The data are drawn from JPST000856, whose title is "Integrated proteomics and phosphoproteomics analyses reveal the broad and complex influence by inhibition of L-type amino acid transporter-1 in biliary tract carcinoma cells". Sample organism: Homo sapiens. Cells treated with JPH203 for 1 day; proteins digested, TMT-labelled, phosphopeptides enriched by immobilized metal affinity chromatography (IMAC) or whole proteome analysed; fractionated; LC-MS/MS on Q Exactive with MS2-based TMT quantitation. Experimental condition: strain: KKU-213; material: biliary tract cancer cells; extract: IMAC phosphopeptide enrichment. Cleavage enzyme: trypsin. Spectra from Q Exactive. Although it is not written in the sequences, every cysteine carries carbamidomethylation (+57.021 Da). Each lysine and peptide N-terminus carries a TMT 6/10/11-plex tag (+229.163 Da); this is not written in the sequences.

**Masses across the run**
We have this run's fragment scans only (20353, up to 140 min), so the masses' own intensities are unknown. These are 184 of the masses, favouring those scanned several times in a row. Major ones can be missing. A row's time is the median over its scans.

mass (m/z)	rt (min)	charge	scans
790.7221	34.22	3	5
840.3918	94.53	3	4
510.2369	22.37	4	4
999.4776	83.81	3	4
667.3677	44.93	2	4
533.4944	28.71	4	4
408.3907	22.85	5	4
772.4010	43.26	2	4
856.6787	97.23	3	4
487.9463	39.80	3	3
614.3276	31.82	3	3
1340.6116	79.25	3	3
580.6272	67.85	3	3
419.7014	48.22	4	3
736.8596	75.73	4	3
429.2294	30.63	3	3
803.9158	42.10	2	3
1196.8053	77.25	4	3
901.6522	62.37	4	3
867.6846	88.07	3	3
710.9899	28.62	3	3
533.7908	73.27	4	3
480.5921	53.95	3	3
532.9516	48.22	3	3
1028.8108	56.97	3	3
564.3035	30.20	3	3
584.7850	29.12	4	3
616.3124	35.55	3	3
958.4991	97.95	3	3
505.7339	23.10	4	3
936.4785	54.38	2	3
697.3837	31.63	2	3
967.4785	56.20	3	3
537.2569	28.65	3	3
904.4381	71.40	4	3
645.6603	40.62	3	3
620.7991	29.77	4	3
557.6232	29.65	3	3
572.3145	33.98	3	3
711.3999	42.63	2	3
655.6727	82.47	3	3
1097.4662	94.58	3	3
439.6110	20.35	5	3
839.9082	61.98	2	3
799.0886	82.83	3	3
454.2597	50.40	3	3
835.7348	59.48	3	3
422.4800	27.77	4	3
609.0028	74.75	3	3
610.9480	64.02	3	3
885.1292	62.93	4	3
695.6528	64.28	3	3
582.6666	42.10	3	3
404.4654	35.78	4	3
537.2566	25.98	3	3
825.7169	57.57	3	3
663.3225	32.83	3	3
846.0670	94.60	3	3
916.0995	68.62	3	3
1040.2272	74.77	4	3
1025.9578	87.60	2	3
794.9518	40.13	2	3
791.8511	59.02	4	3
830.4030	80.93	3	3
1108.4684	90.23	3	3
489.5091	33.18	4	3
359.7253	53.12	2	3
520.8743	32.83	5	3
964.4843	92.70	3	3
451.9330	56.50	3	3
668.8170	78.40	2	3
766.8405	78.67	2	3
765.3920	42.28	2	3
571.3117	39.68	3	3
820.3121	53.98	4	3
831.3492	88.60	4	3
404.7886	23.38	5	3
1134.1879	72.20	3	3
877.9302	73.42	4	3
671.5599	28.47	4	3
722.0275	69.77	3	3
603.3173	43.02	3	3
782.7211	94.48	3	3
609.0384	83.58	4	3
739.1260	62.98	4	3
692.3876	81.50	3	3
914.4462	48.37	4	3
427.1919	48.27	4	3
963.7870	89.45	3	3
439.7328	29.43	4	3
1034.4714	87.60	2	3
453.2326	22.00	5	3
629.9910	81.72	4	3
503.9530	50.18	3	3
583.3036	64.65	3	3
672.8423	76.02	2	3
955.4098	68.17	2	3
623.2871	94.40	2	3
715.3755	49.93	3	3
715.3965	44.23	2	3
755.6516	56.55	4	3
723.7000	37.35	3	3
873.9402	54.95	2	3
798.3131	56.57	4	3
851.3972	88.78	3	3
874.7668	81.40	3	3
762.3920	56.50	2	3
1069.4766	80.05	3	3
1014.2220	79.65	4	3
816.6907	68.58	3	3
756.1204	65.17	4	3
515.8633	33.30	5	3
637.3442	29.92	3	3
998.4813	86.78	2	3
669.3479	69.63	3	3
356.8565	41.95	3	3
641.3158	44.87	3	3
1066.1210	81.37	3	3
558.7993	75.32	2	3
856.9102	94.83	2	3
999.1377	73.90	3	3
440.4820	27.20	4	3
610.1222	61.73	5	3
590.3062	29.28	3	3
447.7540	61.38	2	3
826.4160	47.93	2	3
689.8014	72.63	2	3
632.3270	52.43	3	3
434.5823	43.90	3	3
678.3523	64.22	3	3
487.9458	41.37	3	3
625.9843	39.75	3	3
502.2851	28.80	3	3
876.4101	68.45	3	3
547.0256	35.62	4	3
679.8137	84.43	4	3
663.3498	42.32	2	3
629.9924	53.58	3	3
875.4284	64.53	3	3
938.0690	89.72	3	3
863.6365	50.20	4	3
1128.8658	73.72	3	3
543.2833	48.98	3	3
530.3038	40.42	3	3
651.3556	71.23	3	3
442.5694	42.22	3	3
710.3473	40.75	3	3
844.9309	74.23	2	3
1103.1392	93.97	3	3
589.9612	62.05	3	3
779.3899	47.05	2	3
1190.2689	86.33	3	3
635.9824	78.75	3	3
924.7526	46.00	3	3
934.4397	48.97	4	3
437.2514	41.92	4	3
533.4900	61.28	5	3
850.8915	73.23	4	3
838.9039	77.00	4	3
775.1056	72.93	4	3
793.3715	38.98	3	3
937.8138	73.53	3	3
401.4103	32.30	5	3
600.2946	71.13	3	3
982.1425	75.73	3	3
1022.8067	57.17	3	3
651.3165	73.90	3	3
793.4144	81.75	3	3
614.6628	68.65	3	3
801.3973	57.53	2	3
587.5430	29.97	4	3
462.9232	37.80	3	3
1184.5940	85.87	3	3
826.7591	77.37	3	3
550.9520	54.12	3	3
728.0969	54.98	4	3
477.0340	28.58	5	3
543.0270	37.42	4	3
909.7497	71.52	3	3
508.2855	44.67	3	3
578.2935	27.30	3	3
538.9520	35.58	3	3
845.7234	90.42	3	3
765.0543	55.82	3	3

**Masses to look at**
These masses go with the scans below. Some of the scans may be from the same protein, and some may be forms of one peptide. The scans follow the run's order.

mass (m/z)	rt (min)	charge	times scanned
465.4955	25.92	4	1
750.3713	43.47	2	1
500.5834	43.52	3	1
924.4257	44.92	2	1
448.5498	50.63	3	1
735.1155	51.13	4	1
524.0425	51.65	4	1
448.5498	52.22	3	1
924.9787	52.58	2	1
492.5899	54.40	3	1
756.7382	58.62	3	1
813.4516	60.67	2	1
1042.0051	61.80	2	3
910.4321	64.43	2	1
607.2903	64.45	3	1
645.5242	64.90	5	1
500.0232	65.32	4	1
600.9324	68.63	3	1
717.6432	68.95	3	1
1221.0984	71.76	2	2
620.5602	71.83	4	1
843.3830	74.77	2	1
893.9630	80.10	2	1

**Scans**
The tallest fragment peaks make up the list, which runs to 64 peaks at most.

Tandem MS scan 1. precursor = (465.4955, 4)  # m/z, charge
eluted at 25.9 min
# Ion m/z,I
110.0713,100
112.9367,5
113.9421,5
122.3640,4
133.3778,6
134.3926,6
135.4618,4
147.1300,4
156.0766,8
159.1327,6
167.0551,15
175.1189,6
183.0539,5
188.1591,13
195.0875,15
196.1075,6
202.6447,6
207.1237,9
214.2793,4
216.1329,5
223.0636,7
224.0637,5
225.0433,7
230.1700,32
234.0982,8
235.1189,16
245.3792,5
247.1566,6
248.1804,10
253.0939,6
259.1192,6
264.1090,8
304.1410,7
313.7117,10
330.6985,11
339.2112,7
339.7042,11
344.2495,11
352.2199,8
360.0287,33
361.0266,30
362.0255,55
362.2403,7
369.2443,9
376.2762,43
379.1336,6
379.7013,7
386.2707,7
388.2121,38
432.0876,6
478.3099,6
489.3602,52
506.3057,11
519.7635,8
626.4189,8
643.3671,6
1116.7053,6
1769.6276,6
Possible peptides:
  RHHN[+0.9840]HGS[+79.9663]PHLK, probability 90%
Protein: Cyclin-L1 (CCNL1, Q9UK58)
Labelled peaks:
H immonium	110.07
y2	489.36
y1	376.28
b4²⁺	388.21
tag ion	230.17
PH internal	235.12
HG internal	195.09
b2-NH3	506.31
b3²⁺	330.70
y3²⁺	313.71
PH-CO internal	207.12
y3	626.42
b7-H3PO4²⁺	519.76
b1	386.27
b4-NH3²⁺	379.70
y4²⁺	362.24
b3-NH3	643.37
HN[+0.9840] internal	253.09

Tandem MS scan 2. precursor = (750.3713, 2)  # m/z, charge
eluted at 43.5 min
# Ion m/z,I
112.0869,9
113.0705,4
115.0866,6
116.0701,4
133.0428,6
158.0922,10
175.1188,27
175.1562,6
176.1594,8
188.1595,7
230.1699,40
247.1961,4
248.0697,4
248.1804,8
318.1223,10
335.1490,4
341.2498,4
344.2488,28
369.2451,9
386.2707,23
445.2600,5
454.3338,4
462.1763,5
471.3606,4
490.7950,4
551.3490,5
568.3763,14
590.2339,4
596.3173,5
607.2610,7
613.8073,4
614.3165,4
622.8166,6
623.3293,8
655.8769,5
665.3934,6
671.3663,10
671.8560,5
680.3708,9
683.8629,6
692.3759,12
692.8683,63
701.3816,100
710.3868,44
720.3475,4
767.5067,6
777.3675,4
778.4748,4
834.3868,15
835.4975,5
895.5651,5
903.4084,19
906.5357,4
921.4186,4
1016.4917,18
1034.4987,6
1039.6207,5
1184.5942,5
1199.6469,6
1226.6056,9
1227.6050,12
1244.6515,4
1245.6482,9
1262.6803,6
Possible peptides:
  RLS[+79.9663]GGLGAGSCR, probability 99%
Protein: Keratin, type I cytoskeletal 17 (KRT17, Q04695) (or a close relative), a common contaminant
Labelled peaks:
parent-H3PO4²⁺	701.38
tag ion	230.17
y1	175.12
b1	386.27
y10-H3PO4	903.41
y11-H3PO4	1016.49
y9	834.39
b3-H3PO4	568.38
y2-NH3	318.12
y1-NH3	158.09
R-NH3 immonium	112.09
y6	607.26
C(cam) immonium	133.04
y4-NH3	462.18
y6-NH3	590.23
y2	335.15
y8	777.37
b9-H3PO4²⁺	490.80
a2	471.36
y7	720.35

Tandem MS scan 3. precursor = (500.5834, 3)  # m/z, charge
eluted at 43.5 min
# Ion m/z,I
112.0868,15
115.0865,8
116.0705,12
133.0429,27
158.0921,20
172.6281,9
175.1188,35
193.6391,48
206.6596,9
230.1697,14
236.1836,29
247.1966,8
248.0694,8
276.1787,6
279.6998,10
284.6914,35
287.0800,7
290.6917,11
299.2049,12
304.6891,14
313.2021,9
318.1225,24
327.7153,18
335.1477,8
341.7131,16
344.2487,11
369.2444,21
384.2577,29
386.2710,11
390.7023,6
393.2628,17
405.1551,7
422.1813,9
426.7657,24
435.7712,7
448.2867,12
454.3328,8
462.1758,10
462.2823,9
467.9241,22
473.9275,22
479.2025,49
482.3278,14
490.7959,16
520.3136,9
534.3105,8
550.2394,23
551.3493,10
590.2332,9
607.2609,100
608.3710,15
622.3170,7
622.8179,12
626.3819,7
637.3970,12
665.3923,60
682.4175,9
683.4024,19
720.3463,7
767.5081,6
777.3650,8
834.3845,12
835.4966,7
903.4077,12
Same neutral mass as scan 2, at another charge and at about the same time. The peaks in common include that scan's b1, y1, y2, y6, y7, y8 and y9.
Possible peptides:
  RLS[+79.9663]GGLGAGSCR, probability 99%
Protein: Keratin, type I cytoskeletal 17 (KRT17, Q04695) (or a close relative), a common contaminant
Labelled peaks:
y6	607.26
y4	479.20
b1²⁺	193.64
y1	175.12
b3-H3PO4²⁺	284.69
C(cam) immonium	133.04
b7-H3PO4²⁺	426.77
y2-NH3	318.12
y5	550.24
parent-H3PO4³⁺	467.92
y1-NH3	158.09
b5-H3PO4²⁺	341.71
b9-H3PO4²⁺	490.80
R-NH3 immonium	112.09
tag ion	230.17
b2-NH3	482.33
y10-H3PO4	903.41
y9	834.38
b1	386.27
y4-NH3	462.18
b4-H3PO4²⁺	313.20
y6-NH3	590.23
y3	422.18
b8-H3PO4²⁺	462.28
b5-H3PO4	682.42
y8	777.37
y2	335.15
b10-H3PO4²⁺	534.31
SC internal	248.07
y7	720.35
y3-NH3	405.16
b5²⁺	390.70

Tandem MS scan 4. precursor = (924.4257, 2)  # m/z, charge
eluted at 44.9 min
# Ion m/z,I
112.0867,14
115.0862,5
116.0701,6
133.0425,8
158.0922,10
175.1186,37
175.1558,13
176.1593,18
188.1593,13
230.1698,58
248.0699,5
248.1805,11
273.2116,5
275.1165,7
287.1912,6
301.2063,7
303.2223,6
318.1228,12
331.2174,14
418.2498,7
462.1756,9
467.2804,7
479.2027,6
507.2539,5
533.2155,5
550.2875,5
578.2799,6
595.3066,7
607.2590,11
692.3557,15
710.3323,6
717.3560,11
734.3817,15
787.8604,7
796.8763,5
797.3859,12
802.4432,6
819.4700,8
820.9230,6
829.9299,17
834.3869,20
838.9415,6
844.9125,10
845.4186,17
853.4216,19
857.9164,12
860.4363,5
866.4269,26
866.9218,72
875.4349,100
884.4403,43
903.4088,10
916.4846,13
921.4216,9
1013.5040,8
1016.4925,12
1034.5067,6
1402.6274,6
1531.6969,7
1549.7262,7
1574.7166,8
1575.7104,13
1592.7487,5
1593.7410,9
Compared with scan 3, this peptide measures about 348.11 Da heavier. Recurring here: that scan's y1, y4, y6 and y9. Moved by the same mass: that scan's b1 to 734.38 (b4 here).
Possible peptides:
  TSCRLS[+79.9663]GGLGAGSCR, probability 99%
Protein: Keratin, type I cytoskeletal 17 (KRT17, Q04695) (or a close relative), a common contaminant
Labelled peaks:
parent-H3PO4²⁺	875.43
tag ion	230.17
y1	175.12
y9	834.39
b4	734.38
R-NH3 immonium	112.09
b1	331.22
b6-H3PO4	916.48
y2-NH3	318.12
y11-H3PO4	1016.49
y6	607.26
b4-NH3	717.36
y1-NH3	158.09
y10-H3PO4	903.41
y4-NH3	462.18
C(cam) immonium	133.04
b2	418.25
a1	303.22
b3	578.28
y14-H3PO4²⁺	710.33
y4	479.20
a3	550.29
y5-NH3	533.22

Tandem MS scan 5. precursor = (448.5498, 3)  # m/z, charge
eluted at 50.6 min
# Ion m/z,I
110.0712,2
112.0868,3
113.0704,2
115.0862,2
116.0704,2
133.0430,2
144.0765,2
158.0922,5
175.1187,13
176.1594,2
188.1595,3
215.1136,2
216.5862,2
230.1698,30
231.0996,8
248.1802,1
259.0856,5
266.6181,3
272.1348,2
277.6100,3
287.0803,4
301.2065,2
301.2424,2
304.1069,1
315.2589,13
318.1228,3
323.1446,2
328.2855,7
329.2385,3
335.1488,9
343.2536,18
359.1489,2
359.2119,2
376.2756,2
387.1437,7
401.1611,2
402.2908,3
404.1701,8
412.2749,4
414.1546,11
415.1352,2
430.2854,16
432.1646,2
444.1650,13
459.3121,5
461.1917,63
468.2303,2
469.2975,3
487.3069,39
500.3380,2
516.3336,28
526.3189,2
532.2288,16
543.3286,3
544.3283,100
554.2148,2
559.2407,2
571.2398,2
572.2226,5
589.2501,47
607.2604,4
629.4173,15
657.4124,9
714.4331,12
Possible peptides:
  LSGGLGAGS[+79.9663]CR, probability 99%
Protein: Keratin, type I cytoskeletal 17 (KRT17, Q04695) (or a close relative), a common contaminant
Labelled peaks:
b4	544.33
y4-H3PO4	461.19
y6-H3PO4	589.25
b3	487.31
tag ion	230.17
a4	516.33
b1	343.25
b2	430.29
y5-H3PO4	532.23
a5	629.42
y1	175.12
a1	315.26
b6	714.43
b5	657.41
y2	335.15
y4-H3PO4²⁺	231.10
y3-H3PO4	404.17
y1-NH3	158.09
a3	459.31
b2-H2O	412.27
R-NH3 immonium	112.09
y5-H3PO4²⁺	266.62
b3-H2O	469.30
a2	402.29
y2-NH3	318.12
C(cam) immonium	133.04
b4-H2O	526.32

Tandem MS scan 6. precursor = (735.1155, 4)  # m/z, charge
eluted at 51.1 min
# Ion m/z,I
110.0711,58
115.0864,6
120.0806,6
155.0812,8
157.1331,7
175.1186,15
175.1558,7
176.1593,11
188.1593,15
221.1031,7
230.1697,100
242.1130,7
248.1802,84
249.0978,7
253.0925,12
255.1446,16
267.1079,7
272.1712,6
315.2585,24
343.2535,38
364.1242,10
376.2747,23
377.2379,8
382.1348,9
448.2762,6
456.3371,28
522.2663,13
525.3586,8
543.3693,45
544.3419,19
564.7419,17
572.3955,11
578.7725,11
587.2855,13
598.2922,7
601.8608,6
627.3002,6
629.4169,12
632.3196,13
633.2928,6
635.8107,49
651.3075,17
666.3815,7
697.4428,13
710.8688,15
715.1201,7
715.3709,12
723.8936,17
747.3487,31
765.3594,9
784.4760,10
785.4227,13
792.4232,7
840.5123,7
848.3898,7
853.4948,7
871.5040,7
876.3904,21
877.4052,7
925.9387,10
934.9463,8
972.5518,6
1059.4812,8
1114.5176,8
Possible peptides:
  IISPGSSTPSSTRS[+79.9663]PPPGRDESYPR, probability 85%
  none of these, probability 15%
Protein: Regulation of nuclear pre-mRNA domain-containing protein 2 (RPRD2, Q5VT52)
Labelled peaks:
tag ion	230.17
y11²⁺	635.81
b3	543.37
b1	343.25
b2	456.34
a1	315.26
y5	651.31
y2-NH3	255.14
y1	175.12
y4	522.27
b14-H3PO4²⁺	785.42
y10²⁺	587.29
b5	697.44
y10-NH3²⁺	578.77
b6	784.48
b3-H2O	525.36
y9-NH3	1059.48
SPG internal	242.11
b7	871.50
b7-H2O	853.49
y2	272.17
b8	972.55
y11-NH3²⁺	627.30
y5-H2O	633.29

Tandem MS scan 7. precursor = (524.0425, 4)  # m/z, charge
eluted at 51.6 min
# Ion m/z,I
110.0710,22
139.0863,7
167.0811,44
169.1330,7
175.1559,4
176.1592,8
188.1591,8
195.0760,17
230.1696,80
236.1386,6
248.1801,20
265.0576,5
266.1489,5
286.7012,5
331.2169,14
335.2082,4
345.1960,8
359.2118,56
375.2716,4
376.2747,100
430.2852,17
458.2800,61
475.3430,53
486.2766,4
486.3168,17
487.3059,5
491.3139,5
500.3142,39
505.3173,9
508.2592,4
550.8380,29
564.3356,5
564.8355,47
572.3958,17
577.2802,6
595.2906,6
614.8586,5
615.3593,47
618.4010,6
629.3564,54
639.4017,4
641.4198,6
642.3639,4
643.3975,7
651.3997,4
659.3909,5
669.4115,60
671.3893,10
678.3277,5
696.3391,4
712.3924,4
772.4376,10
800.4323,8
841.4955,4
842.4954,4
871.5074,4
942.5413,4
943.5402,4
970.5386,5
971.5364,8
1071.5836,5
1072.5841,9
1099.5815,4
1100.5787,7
Possible peptides:
  EVPSKEEPS[+79.9663]PVK, probability 99%
Protein: Microtubule-associated protein 1B (MAP1B, P46821)
Labelled peaks:
y1	376.27
tag ion	230.17
b2	458.28
b1	359.21
b7²⁺	629.36
y2	475.34
b6²⁺	564.84
b5²⁺	500.31
a2	430.29
y3	572.40
a1	331.22
PSKE internal	671.39
PSKEE internal	800.43
y4-H3PO4	641.42
y3²⁺	286.70
b5-H2O²⁺	491.31
KE internal	487.31
PS[+79.9663] internal	265.06
b9-H3PO4²⁺	712.39
b4	642.36

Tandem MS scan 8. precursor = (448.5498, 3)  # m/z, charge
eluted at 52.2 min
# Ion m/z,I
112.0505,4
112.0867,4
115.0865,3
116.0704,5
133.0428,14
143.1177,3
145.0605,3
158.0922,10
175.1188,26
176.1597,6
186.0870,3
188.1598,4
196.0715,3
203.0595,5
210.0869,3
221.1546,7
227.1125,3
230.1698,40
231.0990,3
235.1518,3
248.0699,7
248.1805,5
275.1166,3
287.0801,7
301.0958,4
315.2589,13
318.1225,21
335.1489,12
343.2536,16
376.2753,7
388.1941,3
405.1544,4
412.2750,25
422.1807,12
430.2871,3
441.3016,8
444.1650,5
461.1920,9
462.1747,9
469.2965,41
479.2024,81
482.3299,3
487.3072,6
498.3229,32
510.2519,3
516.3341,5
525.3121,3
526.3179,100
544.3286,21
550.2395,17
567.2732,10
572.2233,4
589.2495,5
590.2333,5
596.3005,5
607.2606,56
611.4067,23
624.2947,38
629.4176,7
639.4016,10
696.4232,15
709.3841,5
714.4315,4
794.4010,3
The same precursor as scan 5, but 2 min later. A modification may sit on another residue here, which would move the fragments between the two sites. The peaks in common include that scan's b1, y1 and y2.
Possible peptides:
  LS[+79.9663]GGLGAGSCR, probability 99%
Protein: Keratin, type I cytoskeletal 17 (KRT17, Q04695) (or a close relative), a common contaminant
Labelled peaks:
b4-H3PO4	526.32
y4	479.20
y6	607.26
b3-H3PO4	469.30
tag ion	230.17
b4	624.29
y1	175.12
b2-H3PO4	412.28
y2-NH3	318.12
y5	550.24
b1	343.25
b6-H3PO4	696.42
C(cam) immonium	133.04
a1	315.26
y3	422.18
y2	335.15
b3	567.27
b5-H3PO4	639.40
y1-NH3	158.09
y4-H2O	461.19
y4-NH3	462.17
SC internal	248.07
a4	596.30
y6-H2O	589.25
y6-NH3	590.23
R-NH3 immonium	112.09
y3-NH3	405.15
GAG internal	186.09
b2	510.25
GS internal	145.06
y4-H2O²⁺	231.10
b6	794.40

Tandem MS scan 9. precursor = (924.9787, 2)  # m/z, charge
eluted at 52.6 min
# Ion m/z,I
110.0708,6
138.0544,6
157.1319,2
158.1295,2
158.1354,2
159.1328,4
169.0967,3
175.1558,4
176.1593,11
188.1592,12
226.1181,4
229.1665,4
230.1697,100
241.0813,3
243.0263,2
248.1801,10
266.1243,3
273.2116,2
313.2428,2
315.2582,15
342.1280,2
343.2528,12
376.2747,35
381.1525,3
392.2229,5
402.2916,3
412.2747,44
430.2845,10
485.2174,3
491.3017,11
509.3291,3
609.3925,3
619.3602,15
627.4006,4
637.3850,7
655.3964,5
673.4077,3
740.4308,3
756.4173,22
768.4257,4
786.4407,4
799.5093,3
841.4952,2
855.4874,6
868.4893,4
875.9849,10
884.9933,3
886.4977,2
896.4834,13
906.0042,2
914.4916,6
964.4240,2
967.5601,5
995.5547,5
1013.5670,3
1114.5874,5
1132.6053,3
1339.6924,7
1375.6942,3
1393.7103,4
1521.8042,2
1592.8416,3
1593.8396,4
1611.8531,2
Possible peptides:
  LS[+79.9663]PQMQVHQDK, probability 99%
Protein: Nucleosome-remodeling factor subunit BPTF (BPTF, Q12830)
Labelled peaks:
tag ion	230.17
b2-H3PO4	412.27
y1	376.27
y4	756.42
y3	619.36
a1	315.26
b6-H3PO4	896.48
b1	343.25
y2	491.30
parent-H3PO4²⁺	875.98
y9	1339.69
b4-H3PO4	637.39
H immonium	110.07
y5	855.49
b7-H3PO4	995.55
y7	1114.59
b5-H3PO4	768.43
PQ internal	226.12
HQ internal	266.12
b8-H3PO4	1132.61
PQMQ internal	485.22
HQD internal	381.15
b3-H3PO4	509.33
b10-H3PO4	1375.69

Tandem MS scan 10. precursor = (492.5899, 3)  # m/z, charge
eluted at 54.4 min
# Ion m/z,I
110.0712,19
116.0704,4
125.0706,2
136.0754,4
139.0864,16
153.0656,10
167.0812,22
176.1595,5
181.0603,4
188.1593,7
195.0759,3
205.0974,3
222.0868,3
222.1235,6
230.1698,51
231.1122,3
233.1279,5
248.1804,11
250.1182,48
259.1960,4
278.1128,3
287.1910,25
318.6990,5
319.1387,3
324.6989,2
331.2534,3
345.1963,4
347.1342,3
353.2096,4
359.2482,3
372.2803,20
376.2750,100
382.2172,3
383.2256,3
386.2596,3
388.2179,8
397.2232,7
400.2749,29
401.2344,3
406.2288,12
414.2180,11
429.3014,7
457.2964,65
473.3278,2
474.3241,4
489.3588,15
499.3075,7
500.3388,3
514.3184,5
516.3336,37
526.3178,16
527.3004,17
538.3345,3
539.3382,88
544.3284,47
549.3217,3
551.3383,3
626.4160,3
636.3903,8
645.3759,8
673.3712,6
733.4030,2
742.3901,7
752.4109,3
Possible peptides:
  GLGSES[+79.9663]PYK, probability 99%
Protein: Regulation of nuclear pre-mRNA domain-containing protein 2 (RPRD2, Q5VT52)
Labelled peaks:
y1	376.28
y2	539.34
b3	457.30
tag ion	230.17
b4	544.33
a4	516.33
b2	400.27
b1	287.19
a2	372.28
b4-H2O	526.32
a5	645.38
y3	636.39
b6-H3PO4	742.39
a3	429.30
b5	673.37
y3²⁺	318.70
y4-H3PO4²⁺	353.21
a1	259.20
Y immonium	136.08
y1-NH3	359.25

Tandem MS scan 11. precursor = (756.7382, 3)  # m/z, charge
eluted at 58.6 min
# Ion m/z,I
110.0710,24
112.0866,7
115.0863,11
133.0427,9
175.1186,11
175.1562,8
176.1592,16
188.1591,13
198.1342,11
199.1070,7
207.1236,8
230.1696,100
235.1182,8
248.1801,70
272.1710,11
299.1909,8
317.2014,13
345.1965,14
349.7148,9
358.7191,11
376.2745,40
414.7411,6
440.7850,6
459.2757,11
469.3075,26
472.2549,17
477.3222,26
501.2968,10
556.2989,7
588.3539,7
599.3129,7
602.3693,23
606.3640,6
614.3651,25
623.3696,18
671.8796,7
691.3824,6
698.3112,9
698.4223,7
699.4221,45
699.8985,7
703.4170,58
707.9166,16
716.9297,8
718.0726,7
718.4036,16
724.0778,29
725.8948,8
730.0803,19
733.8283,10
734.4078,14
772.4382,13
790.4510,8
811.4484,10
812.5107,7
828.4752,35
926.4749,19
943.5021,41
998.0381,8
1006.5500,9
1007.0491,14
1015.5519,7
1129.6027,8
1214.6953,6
Possible peptides:
  DRVLDDVSIRS[+79.9663]PETK, probability 85%
  DRVLDDVS[+79.9663]IRSPETK, probability 10%
Protein: Nucleosome-remodeling factor subunit BPTF (BPTF, Q12830)
Labelled peaks, taking the likeliest candidate:
tag ion	230.17
y4	703.42
b6	943.50
y1	376.27
b5	828.48
parent-H3PO4³⁺	724.08
y2	477.32
y9-H3PO4²⁺	614.37
b6-NH3	926.47
b6²⁺	472.25
b1	345.20
b11-H3PO4²⁺	734.41
a1	317.20
y5-H3PO4	772.44
b5-NH3	811.45
b2	501.30
b8	1129.60
R-NH3 immonium	112.09
b8-H2O²⁺	556.30
y3-H2O	588.35
y10-H3PO4²⁺	671.88
b10²⁺	699.90
y3	606.36
b5²⁺	414.74
b10-NH3²⁺	691.38

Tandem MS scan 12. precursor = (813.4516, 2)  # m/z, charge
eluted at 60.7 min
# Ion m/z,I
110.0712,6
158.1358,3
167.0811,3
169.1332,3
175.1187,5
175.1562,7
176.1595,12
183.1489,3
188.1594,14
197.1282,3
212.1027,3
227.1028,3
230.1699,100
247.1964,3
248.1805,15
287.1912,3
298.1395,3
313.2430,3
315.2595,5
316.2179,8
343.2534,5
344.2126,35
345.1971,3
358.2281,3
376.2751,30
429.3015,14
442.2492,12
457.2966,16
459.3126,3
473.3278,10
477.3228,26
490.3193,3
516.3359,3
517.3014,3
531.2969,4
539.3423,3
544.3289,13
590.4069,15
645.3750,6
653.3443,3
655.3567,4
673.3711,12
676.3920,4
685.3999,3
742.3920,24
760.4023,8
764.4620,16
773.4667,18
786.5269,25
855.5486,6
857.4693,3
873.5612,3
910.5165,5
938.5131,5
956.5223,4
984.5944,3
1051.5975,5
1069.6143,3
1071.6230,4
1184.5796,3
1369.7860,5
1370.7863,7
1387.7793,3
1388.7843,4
Possible peptides:
  NLSES[+79.9663]PVITK, probability 99%
Protein: Nucleosome-remodeling factor subunit BPTF (BPTF, Q12830)
Labelled peaks:
tag ion	230.17
b1	344.21
y1	376.28
y2	477.32
y5	786.53
b5-H3PO4	742.39
parent-H3PO4²⁺	764.46
b2	457.30
y3	590.41
a2	429.30
b3	544.33
b4	673.37
a1	316.22
a4	645.38
y6-H3PO4	855.55
b7-H3PO4	938.51
b8-H3PO4	1051.60
y8-H3PO4	1071.62
b4-H2O	655.36
y7-H3PO4	984.59
PV internal	197.13
PV-CO internal	169.13
y2-H2O	459.31
a3	516.34

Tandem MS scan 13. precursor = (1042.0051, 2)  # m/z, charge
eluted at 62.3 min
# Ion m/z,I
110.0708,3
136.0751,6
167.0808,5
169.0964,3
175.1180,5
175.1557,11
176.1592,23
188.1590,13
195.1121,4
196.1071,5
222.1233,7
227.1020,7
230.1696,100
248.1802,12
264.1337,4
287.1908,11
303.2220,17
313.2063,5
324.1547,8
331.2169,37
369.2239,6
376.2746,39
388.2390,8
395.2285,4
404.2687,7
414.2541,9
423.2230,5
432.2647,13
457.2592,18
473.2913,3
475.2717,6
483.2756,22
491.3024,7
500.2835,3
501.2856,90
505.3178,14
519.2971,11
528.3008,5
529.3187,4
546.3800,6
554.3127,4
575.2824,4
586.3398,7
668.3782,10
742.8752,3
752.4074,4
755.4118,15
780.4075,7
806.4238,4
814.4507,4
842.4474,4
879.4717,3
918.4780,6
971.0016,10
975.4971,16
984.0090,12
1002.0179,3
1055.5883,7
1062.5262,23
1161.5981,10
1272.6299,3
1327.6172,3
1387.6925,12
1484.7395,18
Possible peptides:
  TTS[+79.9663]PPEVSGYSYEK, probability 99%
Protein: Microtubule-associated protein 1B (MAP1B, P46821)
Labelled peaks:
tag ion	230.17
b3-H3PO4	501.29
y1	376.27
b1	331.22
y7	1062.53
y11	1484.74
a1	303.22
y6	975.50
y4	755.41
y2	505.32
b2	432.26
y10	1387.69
y3	668.38
y8	1161.60
b2-H2O	414.25
PPE internal	324.15
a2	404.27
PE internal	227.10
y5	918.48
Y immonium	136.08
PPEV internal	423.22
PP internal	195.11
y11²⁺	742.88
y9-H2O	1272.63

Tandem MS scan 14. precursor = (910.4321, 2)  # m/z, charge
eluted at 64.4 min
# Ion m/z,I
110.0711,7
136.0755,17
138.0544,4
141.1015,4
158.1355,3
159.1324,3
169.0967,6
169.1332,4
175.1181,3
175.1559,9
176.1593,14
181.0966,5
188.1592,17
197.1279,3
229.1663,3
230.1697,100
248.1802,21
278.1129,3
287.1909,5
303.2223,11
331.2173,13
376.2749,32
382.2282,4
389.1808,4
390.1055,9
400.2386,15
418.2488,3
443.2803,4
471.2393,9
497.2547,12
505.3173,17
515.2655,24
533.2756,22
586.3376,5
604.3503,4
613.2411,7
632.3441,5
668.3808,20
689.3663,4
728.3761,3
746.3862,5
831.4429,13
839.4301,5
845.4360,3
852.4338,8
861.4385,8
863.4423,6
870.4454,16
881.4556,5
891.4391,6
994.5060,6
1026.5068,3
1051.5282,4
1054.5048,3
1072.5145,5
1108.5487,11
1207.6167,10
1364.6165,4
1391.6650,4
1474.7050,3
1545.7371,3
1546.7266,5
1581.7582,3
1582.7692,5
Possible peptides:
  TS[+79.9663]DVGGYYYEK, probability 99%
Protein: Microtubule-associated protein 1B (MAP1B, P46821)
Labelled peaks:
tag ion	230.17
y1	376.27
b3-H3PO4	515.27
y3	668.38
Y immonium	136.08
y2	505.32
b2-H3PO4	400.24
b1	331.22
y4	831.44
y7	1108.55
a1	303.22
y8	1207.62
parent-H3PO4²⁺	861.44
b3	613.24
b7-H3PO4	891.44
y5	994.51
y6	1051.53
y10-H3PO4	1391.67
b6-H3PO4	728.38
GGY internal	278.11
b8-H3PO4	1054.50

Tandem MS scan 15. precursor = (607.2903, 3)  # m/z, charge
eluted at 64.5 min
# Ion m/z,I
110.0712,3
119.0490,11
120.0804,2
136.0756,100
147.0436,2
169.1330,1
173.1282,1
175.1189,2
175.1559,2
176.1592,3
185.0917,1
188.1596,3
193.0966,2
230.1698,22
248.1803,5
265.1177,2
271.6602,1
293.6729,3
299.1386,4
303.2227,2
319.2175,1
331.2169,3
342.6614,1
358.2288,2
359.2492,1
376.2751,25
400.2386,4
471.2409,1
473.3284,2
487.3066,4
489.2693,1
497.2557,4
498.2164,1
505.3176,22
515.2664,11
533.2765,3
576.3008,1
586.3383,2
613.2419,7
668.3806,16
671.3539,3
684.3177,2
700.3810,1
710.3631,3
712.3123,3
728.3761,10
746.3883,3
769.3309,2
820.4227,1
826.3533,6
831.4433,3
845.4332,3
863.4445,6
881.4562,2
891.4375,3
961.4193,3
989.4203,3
Same neutral mass as scan 14, at another charge and at about the same time. Shared peaks include that scan's b1, b3, y1, y2, y3 and y4.
Possible peptides:
  TS[+79.9663]DVGGYYYEK, probability 98%
Protein: Microtubule-associated protein 1B (MAP1B, P46821)
Labelled peaks:
Y immonium	136.08
y1	376.28
y2	505.32
tag ion	230.17
y3	668.38
b3-H3PO4	515.27
b6-H3PO4	728.38
b3	613.24
b6	826.35
y2-H2O	487.31
b2-H3PO4	400.24
b1	331.22
a7	961.42
b4	712.31
b7-H3PO4	891.44
b7	989.42
b5-H3PO4	671.35
y4	831.44
b5	769.33
a4	684.32
a1	303.22
y1-NH3	359.25
b2	498.22

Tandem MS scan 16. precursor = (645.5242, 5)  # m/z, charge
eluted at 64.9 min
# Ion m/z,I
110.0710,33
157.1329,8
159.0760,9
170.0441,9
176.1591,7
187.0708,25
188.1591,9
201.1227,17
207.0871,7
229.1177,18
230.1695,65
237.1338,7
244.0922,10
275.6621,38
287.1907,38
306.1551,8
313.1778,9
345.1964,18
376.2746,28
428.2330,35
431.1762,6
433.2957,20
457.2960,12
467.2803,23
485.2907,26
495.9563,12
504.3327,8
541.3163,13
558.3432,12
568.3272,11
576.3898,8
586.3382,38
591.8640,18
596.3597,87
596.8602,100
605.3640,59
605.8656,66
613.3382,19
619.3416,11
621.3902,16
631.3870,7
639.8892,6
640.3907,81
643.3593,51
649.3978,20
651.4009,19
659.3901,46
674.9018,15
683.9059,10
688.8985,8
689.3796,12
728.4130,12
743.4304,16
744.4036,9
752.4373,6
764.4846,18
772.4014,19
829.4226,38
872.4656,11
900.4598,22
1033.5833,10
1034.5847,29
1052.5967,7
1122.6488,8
Possible peptides:
  GPTTGEGALDLS[+79.9663]DVHSPPKS[+79.9663]PEGK, probability 90%
  GPTTGEGALDLSDVHS[+79.9663]PPKS[+79.9663]PEGK, probability 10%
Protein: Centrosomal protein 43 (CEP43, O95684)
Labelled peaks, taking the likeliest candidate:
y8-H3PO4²⁺	640.39
tag ion	230.17
b5	643.36
y4	659.39
b4	586.34
b1	287.19
b7	829.42
H immonium	110.07
y1	376.27
b3	485.29
b3-H2O	467.28
b8	900.46
y2	433.30
b6	772.40
y7-H3PO4²⁺	591.86
y8²⁺	689.38
a4	558.34
y5-H3PO4	728.41
a3	457.30
a8	872.47
b4-H2O	568.33
GEG internal	244.09
y9-H3PO4²⁺	683.91
a6	744.40
y10-H3PO4²⁺	752.44

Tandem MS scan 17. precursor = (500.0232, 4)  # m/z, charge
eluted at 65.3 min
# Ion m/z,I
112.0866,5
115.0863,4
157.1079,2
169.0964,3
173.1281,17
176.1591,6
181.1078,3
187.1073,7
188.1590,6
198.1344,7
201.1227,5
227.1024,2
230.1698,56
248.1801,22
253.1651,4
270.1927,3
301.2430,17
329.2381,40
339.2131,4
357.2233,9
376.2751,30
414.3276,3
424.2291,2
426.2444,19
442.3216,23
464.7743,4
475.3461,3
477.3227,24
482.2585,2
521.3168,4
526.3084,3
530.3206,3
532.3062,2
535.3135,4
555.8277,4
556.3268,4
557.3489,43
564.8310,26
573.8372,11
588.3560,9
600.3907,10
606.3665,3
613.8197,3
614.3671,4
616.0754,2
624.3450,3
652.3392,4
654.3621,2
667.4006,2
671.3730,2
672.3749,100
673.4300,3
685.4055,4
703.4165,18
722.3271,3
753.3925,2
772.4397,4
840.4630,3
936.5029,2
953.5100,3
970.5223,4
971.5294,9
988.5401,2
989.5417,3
Compared with scan 11, this peptide measures about 271.13 Da lighter. The peaks in common include that scan's y1, y2, y3 and y4. Shifted by that mass: that scan's b5 to 557.35 (b3 here), b6 to 672.37 (b4 here).
Possible peptides:
  VLDDVSIRS[+79.9663]PETK, probability 90%
  VLDDVS[+79.9663]IRSPETK, probability 5%
Protein: Nucleosome-remodeling factor subunit BPTF (BPTF, Q12830)
Labelled peaks, taking the likeliest candidate:
b4	672.37
tag ion	230.17
b3	557.35
b1	329.24
y1	376.28
y8-H3PO4²⁺	564.83
y2	477.32
b2	442.32
y4	703.42
a1	301.24
SI-CO internal	173.13
y3-H2O	588.36
SIR internal	357.22
VS internal	187.11
R-NH3 immonium	112.09
SI internal	201.12
y4-H2O	685.41
y7-H3PO4²⁺	521.32
y6-H3PO4²⁺	464.77
y5-H3PO4	772.44
y9-H3PO4²⁺	614.37
SIR-H2O internal	339.21
y8²⁺	613.82
b6-H2O	840.46
y3	606.37
IR internal	270.19
a2	414.33
VS-H2O internal	169.10
b4-H2O	654.36
PE internal	227.10

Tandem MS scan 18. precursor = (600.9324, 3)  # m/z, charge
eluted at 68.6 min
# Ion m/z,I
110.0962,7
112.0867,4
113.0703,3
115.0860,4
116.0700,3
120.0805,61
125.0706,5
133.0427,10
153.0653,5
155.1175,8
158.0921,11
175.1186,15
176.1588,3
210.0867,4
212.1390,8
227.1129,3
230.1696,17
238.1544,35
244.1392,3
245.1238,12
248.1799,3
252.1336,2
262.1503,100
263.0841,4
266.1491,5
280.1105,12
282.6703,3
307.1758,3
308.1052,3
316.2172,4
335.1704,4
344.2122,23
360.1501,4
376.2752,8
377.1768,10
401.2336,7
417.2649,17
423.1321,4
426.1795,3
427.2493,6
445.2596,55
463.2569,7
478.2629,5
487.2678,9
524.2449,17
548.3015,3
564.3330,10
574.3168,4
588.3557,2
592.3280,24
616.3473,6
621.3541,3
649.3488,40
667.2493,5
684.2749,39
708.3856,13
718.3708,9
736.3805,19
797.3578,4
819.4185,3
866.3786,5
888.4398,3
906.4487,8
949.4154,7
Possible peptides:
  NTFGSTS[+79.9663]LCFDSR, probability 90%
  NTFGST[+79.9663]SLCFDSR, probability 10%
Protein: Exophilin-5 (EXPH5, Q8NEV8)
Labelled peaks, taking the likeliest candidate:
y2	262.15
F immonium	120.08
b2	445.26
b4	649.35
y5	684.27
b3	592.33
b1	344.21
b5	736.38
y4	524.24
tag ion	230.17
a2	417.26
y1	175.12
a5	708.39
y2-NH3	245.12
CF-CO internal	280.11
y1-NH3	158.09
a3	564.33
y3	377.18
C(cam) immonium	133.04
b5-H2O	718.37
b7-H3PO4	906.45
b2-H2O	427.25
y5-NH3	667.25
y7-H3PO4	866.38
CFD internal	423.13
R-NH3 immonium	112.09
a1	316.22
y6	797.36
y3-NH3	360.15
b3-H2O	574.32
CF internal	308.11
y2-H2O	244.14
b6-H2O	819.42
a4	621.35

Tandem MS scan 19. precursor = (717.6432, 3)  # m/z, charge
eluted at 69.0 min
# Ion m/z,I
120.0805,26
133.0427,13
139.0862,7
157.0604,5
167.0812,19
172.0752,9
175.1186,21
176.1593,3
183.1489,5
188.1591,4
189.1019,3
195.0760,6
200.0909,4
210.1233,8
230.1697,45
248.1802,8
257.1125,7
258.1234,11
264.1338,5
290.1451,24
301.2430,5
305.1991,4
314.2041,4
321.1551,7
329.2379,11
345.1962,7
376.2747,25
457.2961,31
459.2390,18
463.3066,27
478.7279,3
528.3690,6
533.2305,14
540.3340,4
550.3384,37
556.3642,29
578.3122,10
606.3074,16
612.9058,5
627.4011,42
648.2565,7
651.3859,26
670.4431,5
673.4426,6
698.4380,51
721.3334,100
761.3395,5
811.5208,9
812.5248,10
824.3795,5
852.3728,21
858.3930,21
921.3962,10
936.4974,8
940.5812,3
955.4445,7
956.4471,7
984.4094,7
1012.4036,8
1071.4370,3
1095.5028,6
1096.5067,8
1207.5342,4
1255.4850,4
Possible peptides:
  DNFDMCSS[+79.9663]SFTSSK, probability 40%
  DNFDMCS[+79.9663]SSFTSSK, probability 30%
  DNFDMCSSS[+79.9663]FTSSK, probability 25%
Protein: Serine/threonine-protein kinase 33 (STK33, Q9BYT3)
Labelled peaks, taking the likeliest candidate:
b4	721.33
tag ion	230.17
y3	550.34
y2	463.31
y4	651.39
F immonium	120.08
y1	376.27
b5	852.37
b2	459.24
b3	606.31
C(cam) immonium	133.04
a3	578.31
b6	1012.40
b1	345.20
a6	984.41
a5	824.38
b9-H3PO4	1255.49

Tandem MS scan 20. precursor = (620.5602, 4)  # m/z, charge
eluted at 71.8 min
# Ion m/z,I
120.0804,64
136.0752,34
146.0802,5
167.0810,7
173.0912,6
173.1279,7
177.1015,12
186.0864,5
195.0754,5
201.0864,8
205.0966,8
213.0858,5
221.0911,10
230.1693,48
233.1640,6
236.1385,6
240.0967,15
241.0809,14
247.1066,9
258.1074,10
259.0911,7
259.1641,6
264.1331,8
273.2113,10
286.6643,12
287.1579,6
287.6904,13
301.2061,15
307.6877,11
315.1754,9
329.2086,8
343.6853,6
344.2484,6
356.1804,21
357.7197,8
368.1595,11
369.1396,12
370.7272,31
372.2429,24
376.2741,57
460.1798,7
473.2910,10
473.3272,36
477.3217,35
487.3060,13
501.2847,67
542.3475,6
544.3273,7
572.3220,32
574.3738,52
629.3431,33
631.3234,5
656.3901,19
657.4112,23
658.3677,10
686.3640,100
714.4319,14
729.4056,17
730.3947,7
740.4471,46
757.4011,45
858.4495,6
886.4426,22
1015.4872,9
Possible peptides:
  AAEAGGAEEQYGFLTT[+79.9663]PTK, probability 98%
Protein: Microtubule-associated protein 1B (MAP1B, P46821)
Labelled peaks:
b6	686.36
b3	501.28
F immonium	120.08
y1	376.27
y3	574.37
tag ion	230.17
b7	757.40
y2	477.32
Y immonium	136.08
b5	629.34
b4	572.32
b2	372.24
y4-H3PO4	657.41
b8	886.44
a7	729.41
b1	301.21
EQ-H2O internal	240.10
EE-H2O internal	241.08
y3²⁺	287.69
GF-CO internal	177.10
YGF internal	368.16
YG internal	221.09
a3	473.29
EQ internal	258.11
a6	658.37
a1	273.21
b9	1015.49
GF internal	205.10
y4-H3PO4²⁺	329.21
AE internal	201.09
EE internal	259.09
a4	544.33
AE-CO internal	173.09
a8	858.45
a2	344.25
AGG internal	186.09

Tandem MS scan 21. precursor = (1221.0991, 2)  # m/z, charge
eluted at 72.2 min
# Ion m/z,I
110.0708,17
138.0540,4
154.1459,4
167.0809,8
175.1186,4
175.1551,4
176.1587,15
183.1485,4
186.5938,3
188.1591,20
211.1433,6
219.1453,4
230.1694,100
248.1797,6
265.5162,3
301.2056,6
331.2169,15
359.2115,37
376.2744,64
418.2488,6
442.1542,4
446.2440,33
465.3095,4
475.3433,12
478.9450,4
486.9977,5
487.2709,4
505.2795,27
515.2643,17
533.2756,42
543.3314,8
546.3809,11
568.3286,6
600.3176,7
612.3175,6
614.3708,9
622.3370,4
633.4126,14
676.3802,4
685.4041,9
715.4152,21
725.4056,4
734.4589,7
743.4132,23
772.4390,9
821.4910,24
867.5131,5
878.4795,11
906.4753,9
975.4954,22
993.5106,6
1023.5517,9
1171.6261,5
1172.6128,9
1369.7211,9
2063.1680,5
Possible peptides:
  ESSPLYSPT[+79.9663]FSDSTSAVK, probability 65%
  ESSPLYS[+79.9663]PTFSDSTSAVK, probability 30%
Protein: Microtubule-associated protein 1B (MAP1B, P46821)
Labelled peaks, taking the likeliest candidate:
tag ion	230.17
y1	376.27
b3	533.28
b1	359.21
b2	446.24
a3	505.28
y6	821.49
b5	743.41
b7-H2O	975.50
a5	715.42
b3-H2O	515.26
a1	331.22
y4	633.41
y2	475.34
y3	546.38
a6	878.48
b6	906.48
y8	1023.55
y5	734.46
b7	993.51
b4-H2O	612.32
a2	418.25
PL internal	211.14
b5-H2O	725.41
PL-CO internal	183.15

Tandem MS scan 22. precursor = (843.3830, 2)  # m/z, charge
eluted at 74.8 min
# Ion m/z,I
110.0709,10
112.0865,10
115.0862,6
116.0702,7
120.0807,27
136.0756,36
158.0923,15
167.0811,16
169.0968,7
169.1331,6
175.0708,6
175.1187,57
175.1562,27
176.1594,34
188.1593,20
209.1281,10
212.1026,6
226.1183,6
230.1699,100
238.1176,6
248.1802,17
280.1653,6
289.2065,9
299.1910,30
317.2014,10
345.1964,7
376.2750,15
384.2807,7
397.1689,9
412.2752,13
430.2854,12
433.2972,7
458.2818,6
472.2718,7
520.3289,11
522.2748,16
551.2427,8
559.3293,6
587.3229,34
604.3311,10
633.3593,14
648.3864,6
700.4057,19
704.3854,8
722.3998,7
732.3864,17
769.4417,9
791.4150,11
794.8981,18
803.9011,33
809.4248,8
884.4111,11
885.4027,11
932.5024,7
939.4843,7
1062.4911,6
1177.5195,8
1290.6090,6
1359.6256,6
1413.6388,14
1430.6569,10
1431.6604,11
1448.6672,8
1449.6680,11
Possible peptides:
  S[+79.9663]LYESFVSSSDR, probability 85%
  SLYES[+79.9663]FVSSSDR, probability 10%
Protein: Negative elongation factor E (NELFE, P18615)
Labelled peaks, taking the likeliest candidate:
tag ion	230.17
y1	175.12
Y immonium	136.08
F immonium	120.08
y1-NH3	158.09
b2-H3PO4	412.28
y8	884.41
b5-H3PO4	791.42
R-NH3 immonium	112.09
b1	397.17
y5	551.24
b4-H3PO4	704.39

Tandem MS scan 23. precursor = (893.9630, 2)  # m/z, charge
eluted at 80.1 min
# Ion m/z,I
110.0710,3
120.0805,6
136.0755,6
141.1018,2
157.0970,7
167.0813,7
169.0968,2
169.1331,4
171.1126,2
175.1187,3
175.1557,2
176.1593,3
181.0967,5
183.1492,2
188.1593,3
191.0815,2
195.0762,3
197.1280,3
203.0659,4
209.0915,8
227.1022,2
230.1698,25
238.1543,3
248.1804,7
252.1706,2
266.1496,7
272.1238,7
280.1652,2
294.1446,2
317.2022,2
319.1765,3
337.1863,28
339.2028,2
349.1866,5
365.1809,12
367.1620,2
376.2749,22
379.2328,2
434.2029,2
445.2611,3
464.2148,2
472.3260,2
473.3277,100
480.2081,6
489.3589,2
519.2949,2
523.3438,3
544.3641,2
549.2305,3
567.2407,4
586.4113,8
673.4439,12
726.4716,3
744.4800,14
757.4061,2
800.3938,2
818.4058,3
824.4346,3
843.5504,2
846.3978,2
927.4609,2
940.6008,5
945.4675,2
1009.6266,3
Possible peptides: no confident match

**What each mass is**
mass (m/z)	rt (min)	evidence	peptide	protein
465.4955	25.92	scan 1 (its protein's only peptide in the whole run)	RHHN[+0.9840]HGS[+79.9663]PHLK	CCNL1 (rests on one peptide)
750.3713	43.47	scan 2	RLS[+79.9663]GGLGAGSCR	KRT17 (or a close relative), a contaminant
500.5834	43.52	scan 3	RLS[+79.9663]GGLGAGSCR	KRT17 (or a close relative), a contaminant
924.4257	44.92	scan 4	TSCRLS[+79.9663]GGLGAGSCR	KRT17 (or a close relative), a contaminant
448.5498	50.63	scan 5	LSGGLGAGS[+79.9663]CR	KRT17 (or a close relative), a contaminant
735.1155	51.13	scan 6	IISPGSSTPSSTRS[+79.9663]PPPGRDESYPR	RPRD2
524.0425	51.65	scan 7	EVPSKEEPS[+79.9663]PVK	MAP1B
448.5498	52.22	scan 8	LS[+79.9663]GGLGAGSCR	KRT17 (or a close relative), a contaminant
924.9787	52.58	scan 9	LS[+79.9663]PQMQVHQDK	BPTF
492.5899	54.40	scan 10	GLGSES[+79.9663]PYK	RPRD2
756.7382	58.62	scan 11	DRVLDDVSIRS[+79.9663]PETK (site uncertain)	BPTF
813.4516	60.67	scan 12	NLSES[+79.9663]PVITK	BPTF
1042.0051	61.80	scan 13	TTS[+79.9663]PPEVSGYSYEK	MAP1B
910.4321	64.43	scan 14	TS[+79.9663]DVGGYYYEK	MAP1B
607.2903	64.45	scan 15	TS[+79.9663]DVGGYYYEK	MAP1B
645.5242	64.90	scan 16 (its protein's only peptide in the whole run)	GPTTGEGALDLS[+79.9663]DVHSPPKS[+79.9663]PEGK (site uncertain)	CEP43 (rests on one peptide)
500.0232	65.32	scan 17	VLDDVSIRS[+79.9663]PETK (site uncertain)	BPTF
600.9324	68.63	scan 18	NTFGSTS[+79.9663]LCFDSR (site uncertain)	EXPH5
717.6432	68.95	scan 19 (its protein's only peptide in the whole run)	DNFDMCSS[+79.9663]SFTSSK (site uncertain)	STK33 (rests on one peptide)
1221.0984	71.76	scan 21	ESSPLYSPT[+79.9663]FSDSTSAVK (site uncertain)	MAP1B
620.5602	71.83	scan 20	AAEAGGAEEQYGFLTT[+79.9663]PTK	MAP1B
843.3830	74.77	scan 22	S[+79.9663]LYESFVSSSDR (site uncertain)	NELFE
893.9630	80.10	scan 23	not assigned	-

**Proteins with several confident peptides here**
- Scans 2, 3, 4, 5 and 8: 3 peptides of Keratin, type I cytoskeletal 17 (KRT17, Q04695), a common contaminant. These scans cover residues 27-41 of its 432 residues.
- Scans 6 and 10: 2 peptides of Regulation of nuclear pre-mRNA domain-containing protein 2 (RPRD2, Q5VT52). These scans cover residues 756-780 and 793-801 of its 1461 residues.
- Scans 7, 13, 14, 15, 20 and 21: 5 peptides of Microtubule-associated protein 1B (MAP1B, P46821). These scans cover residues 606-617, 1052-1070, 1791-1808, 1898-1908 and 1963-1976 of its 2468 residues.
- Scans 9, 11, 12 and 17: 4 peptides of Nucleosome-remodeling factor subunit BPTF (BPTF, Q12830). These scans cover residues 1227-1236, 1290-1304 and 2369-2379 of its 3046 residues.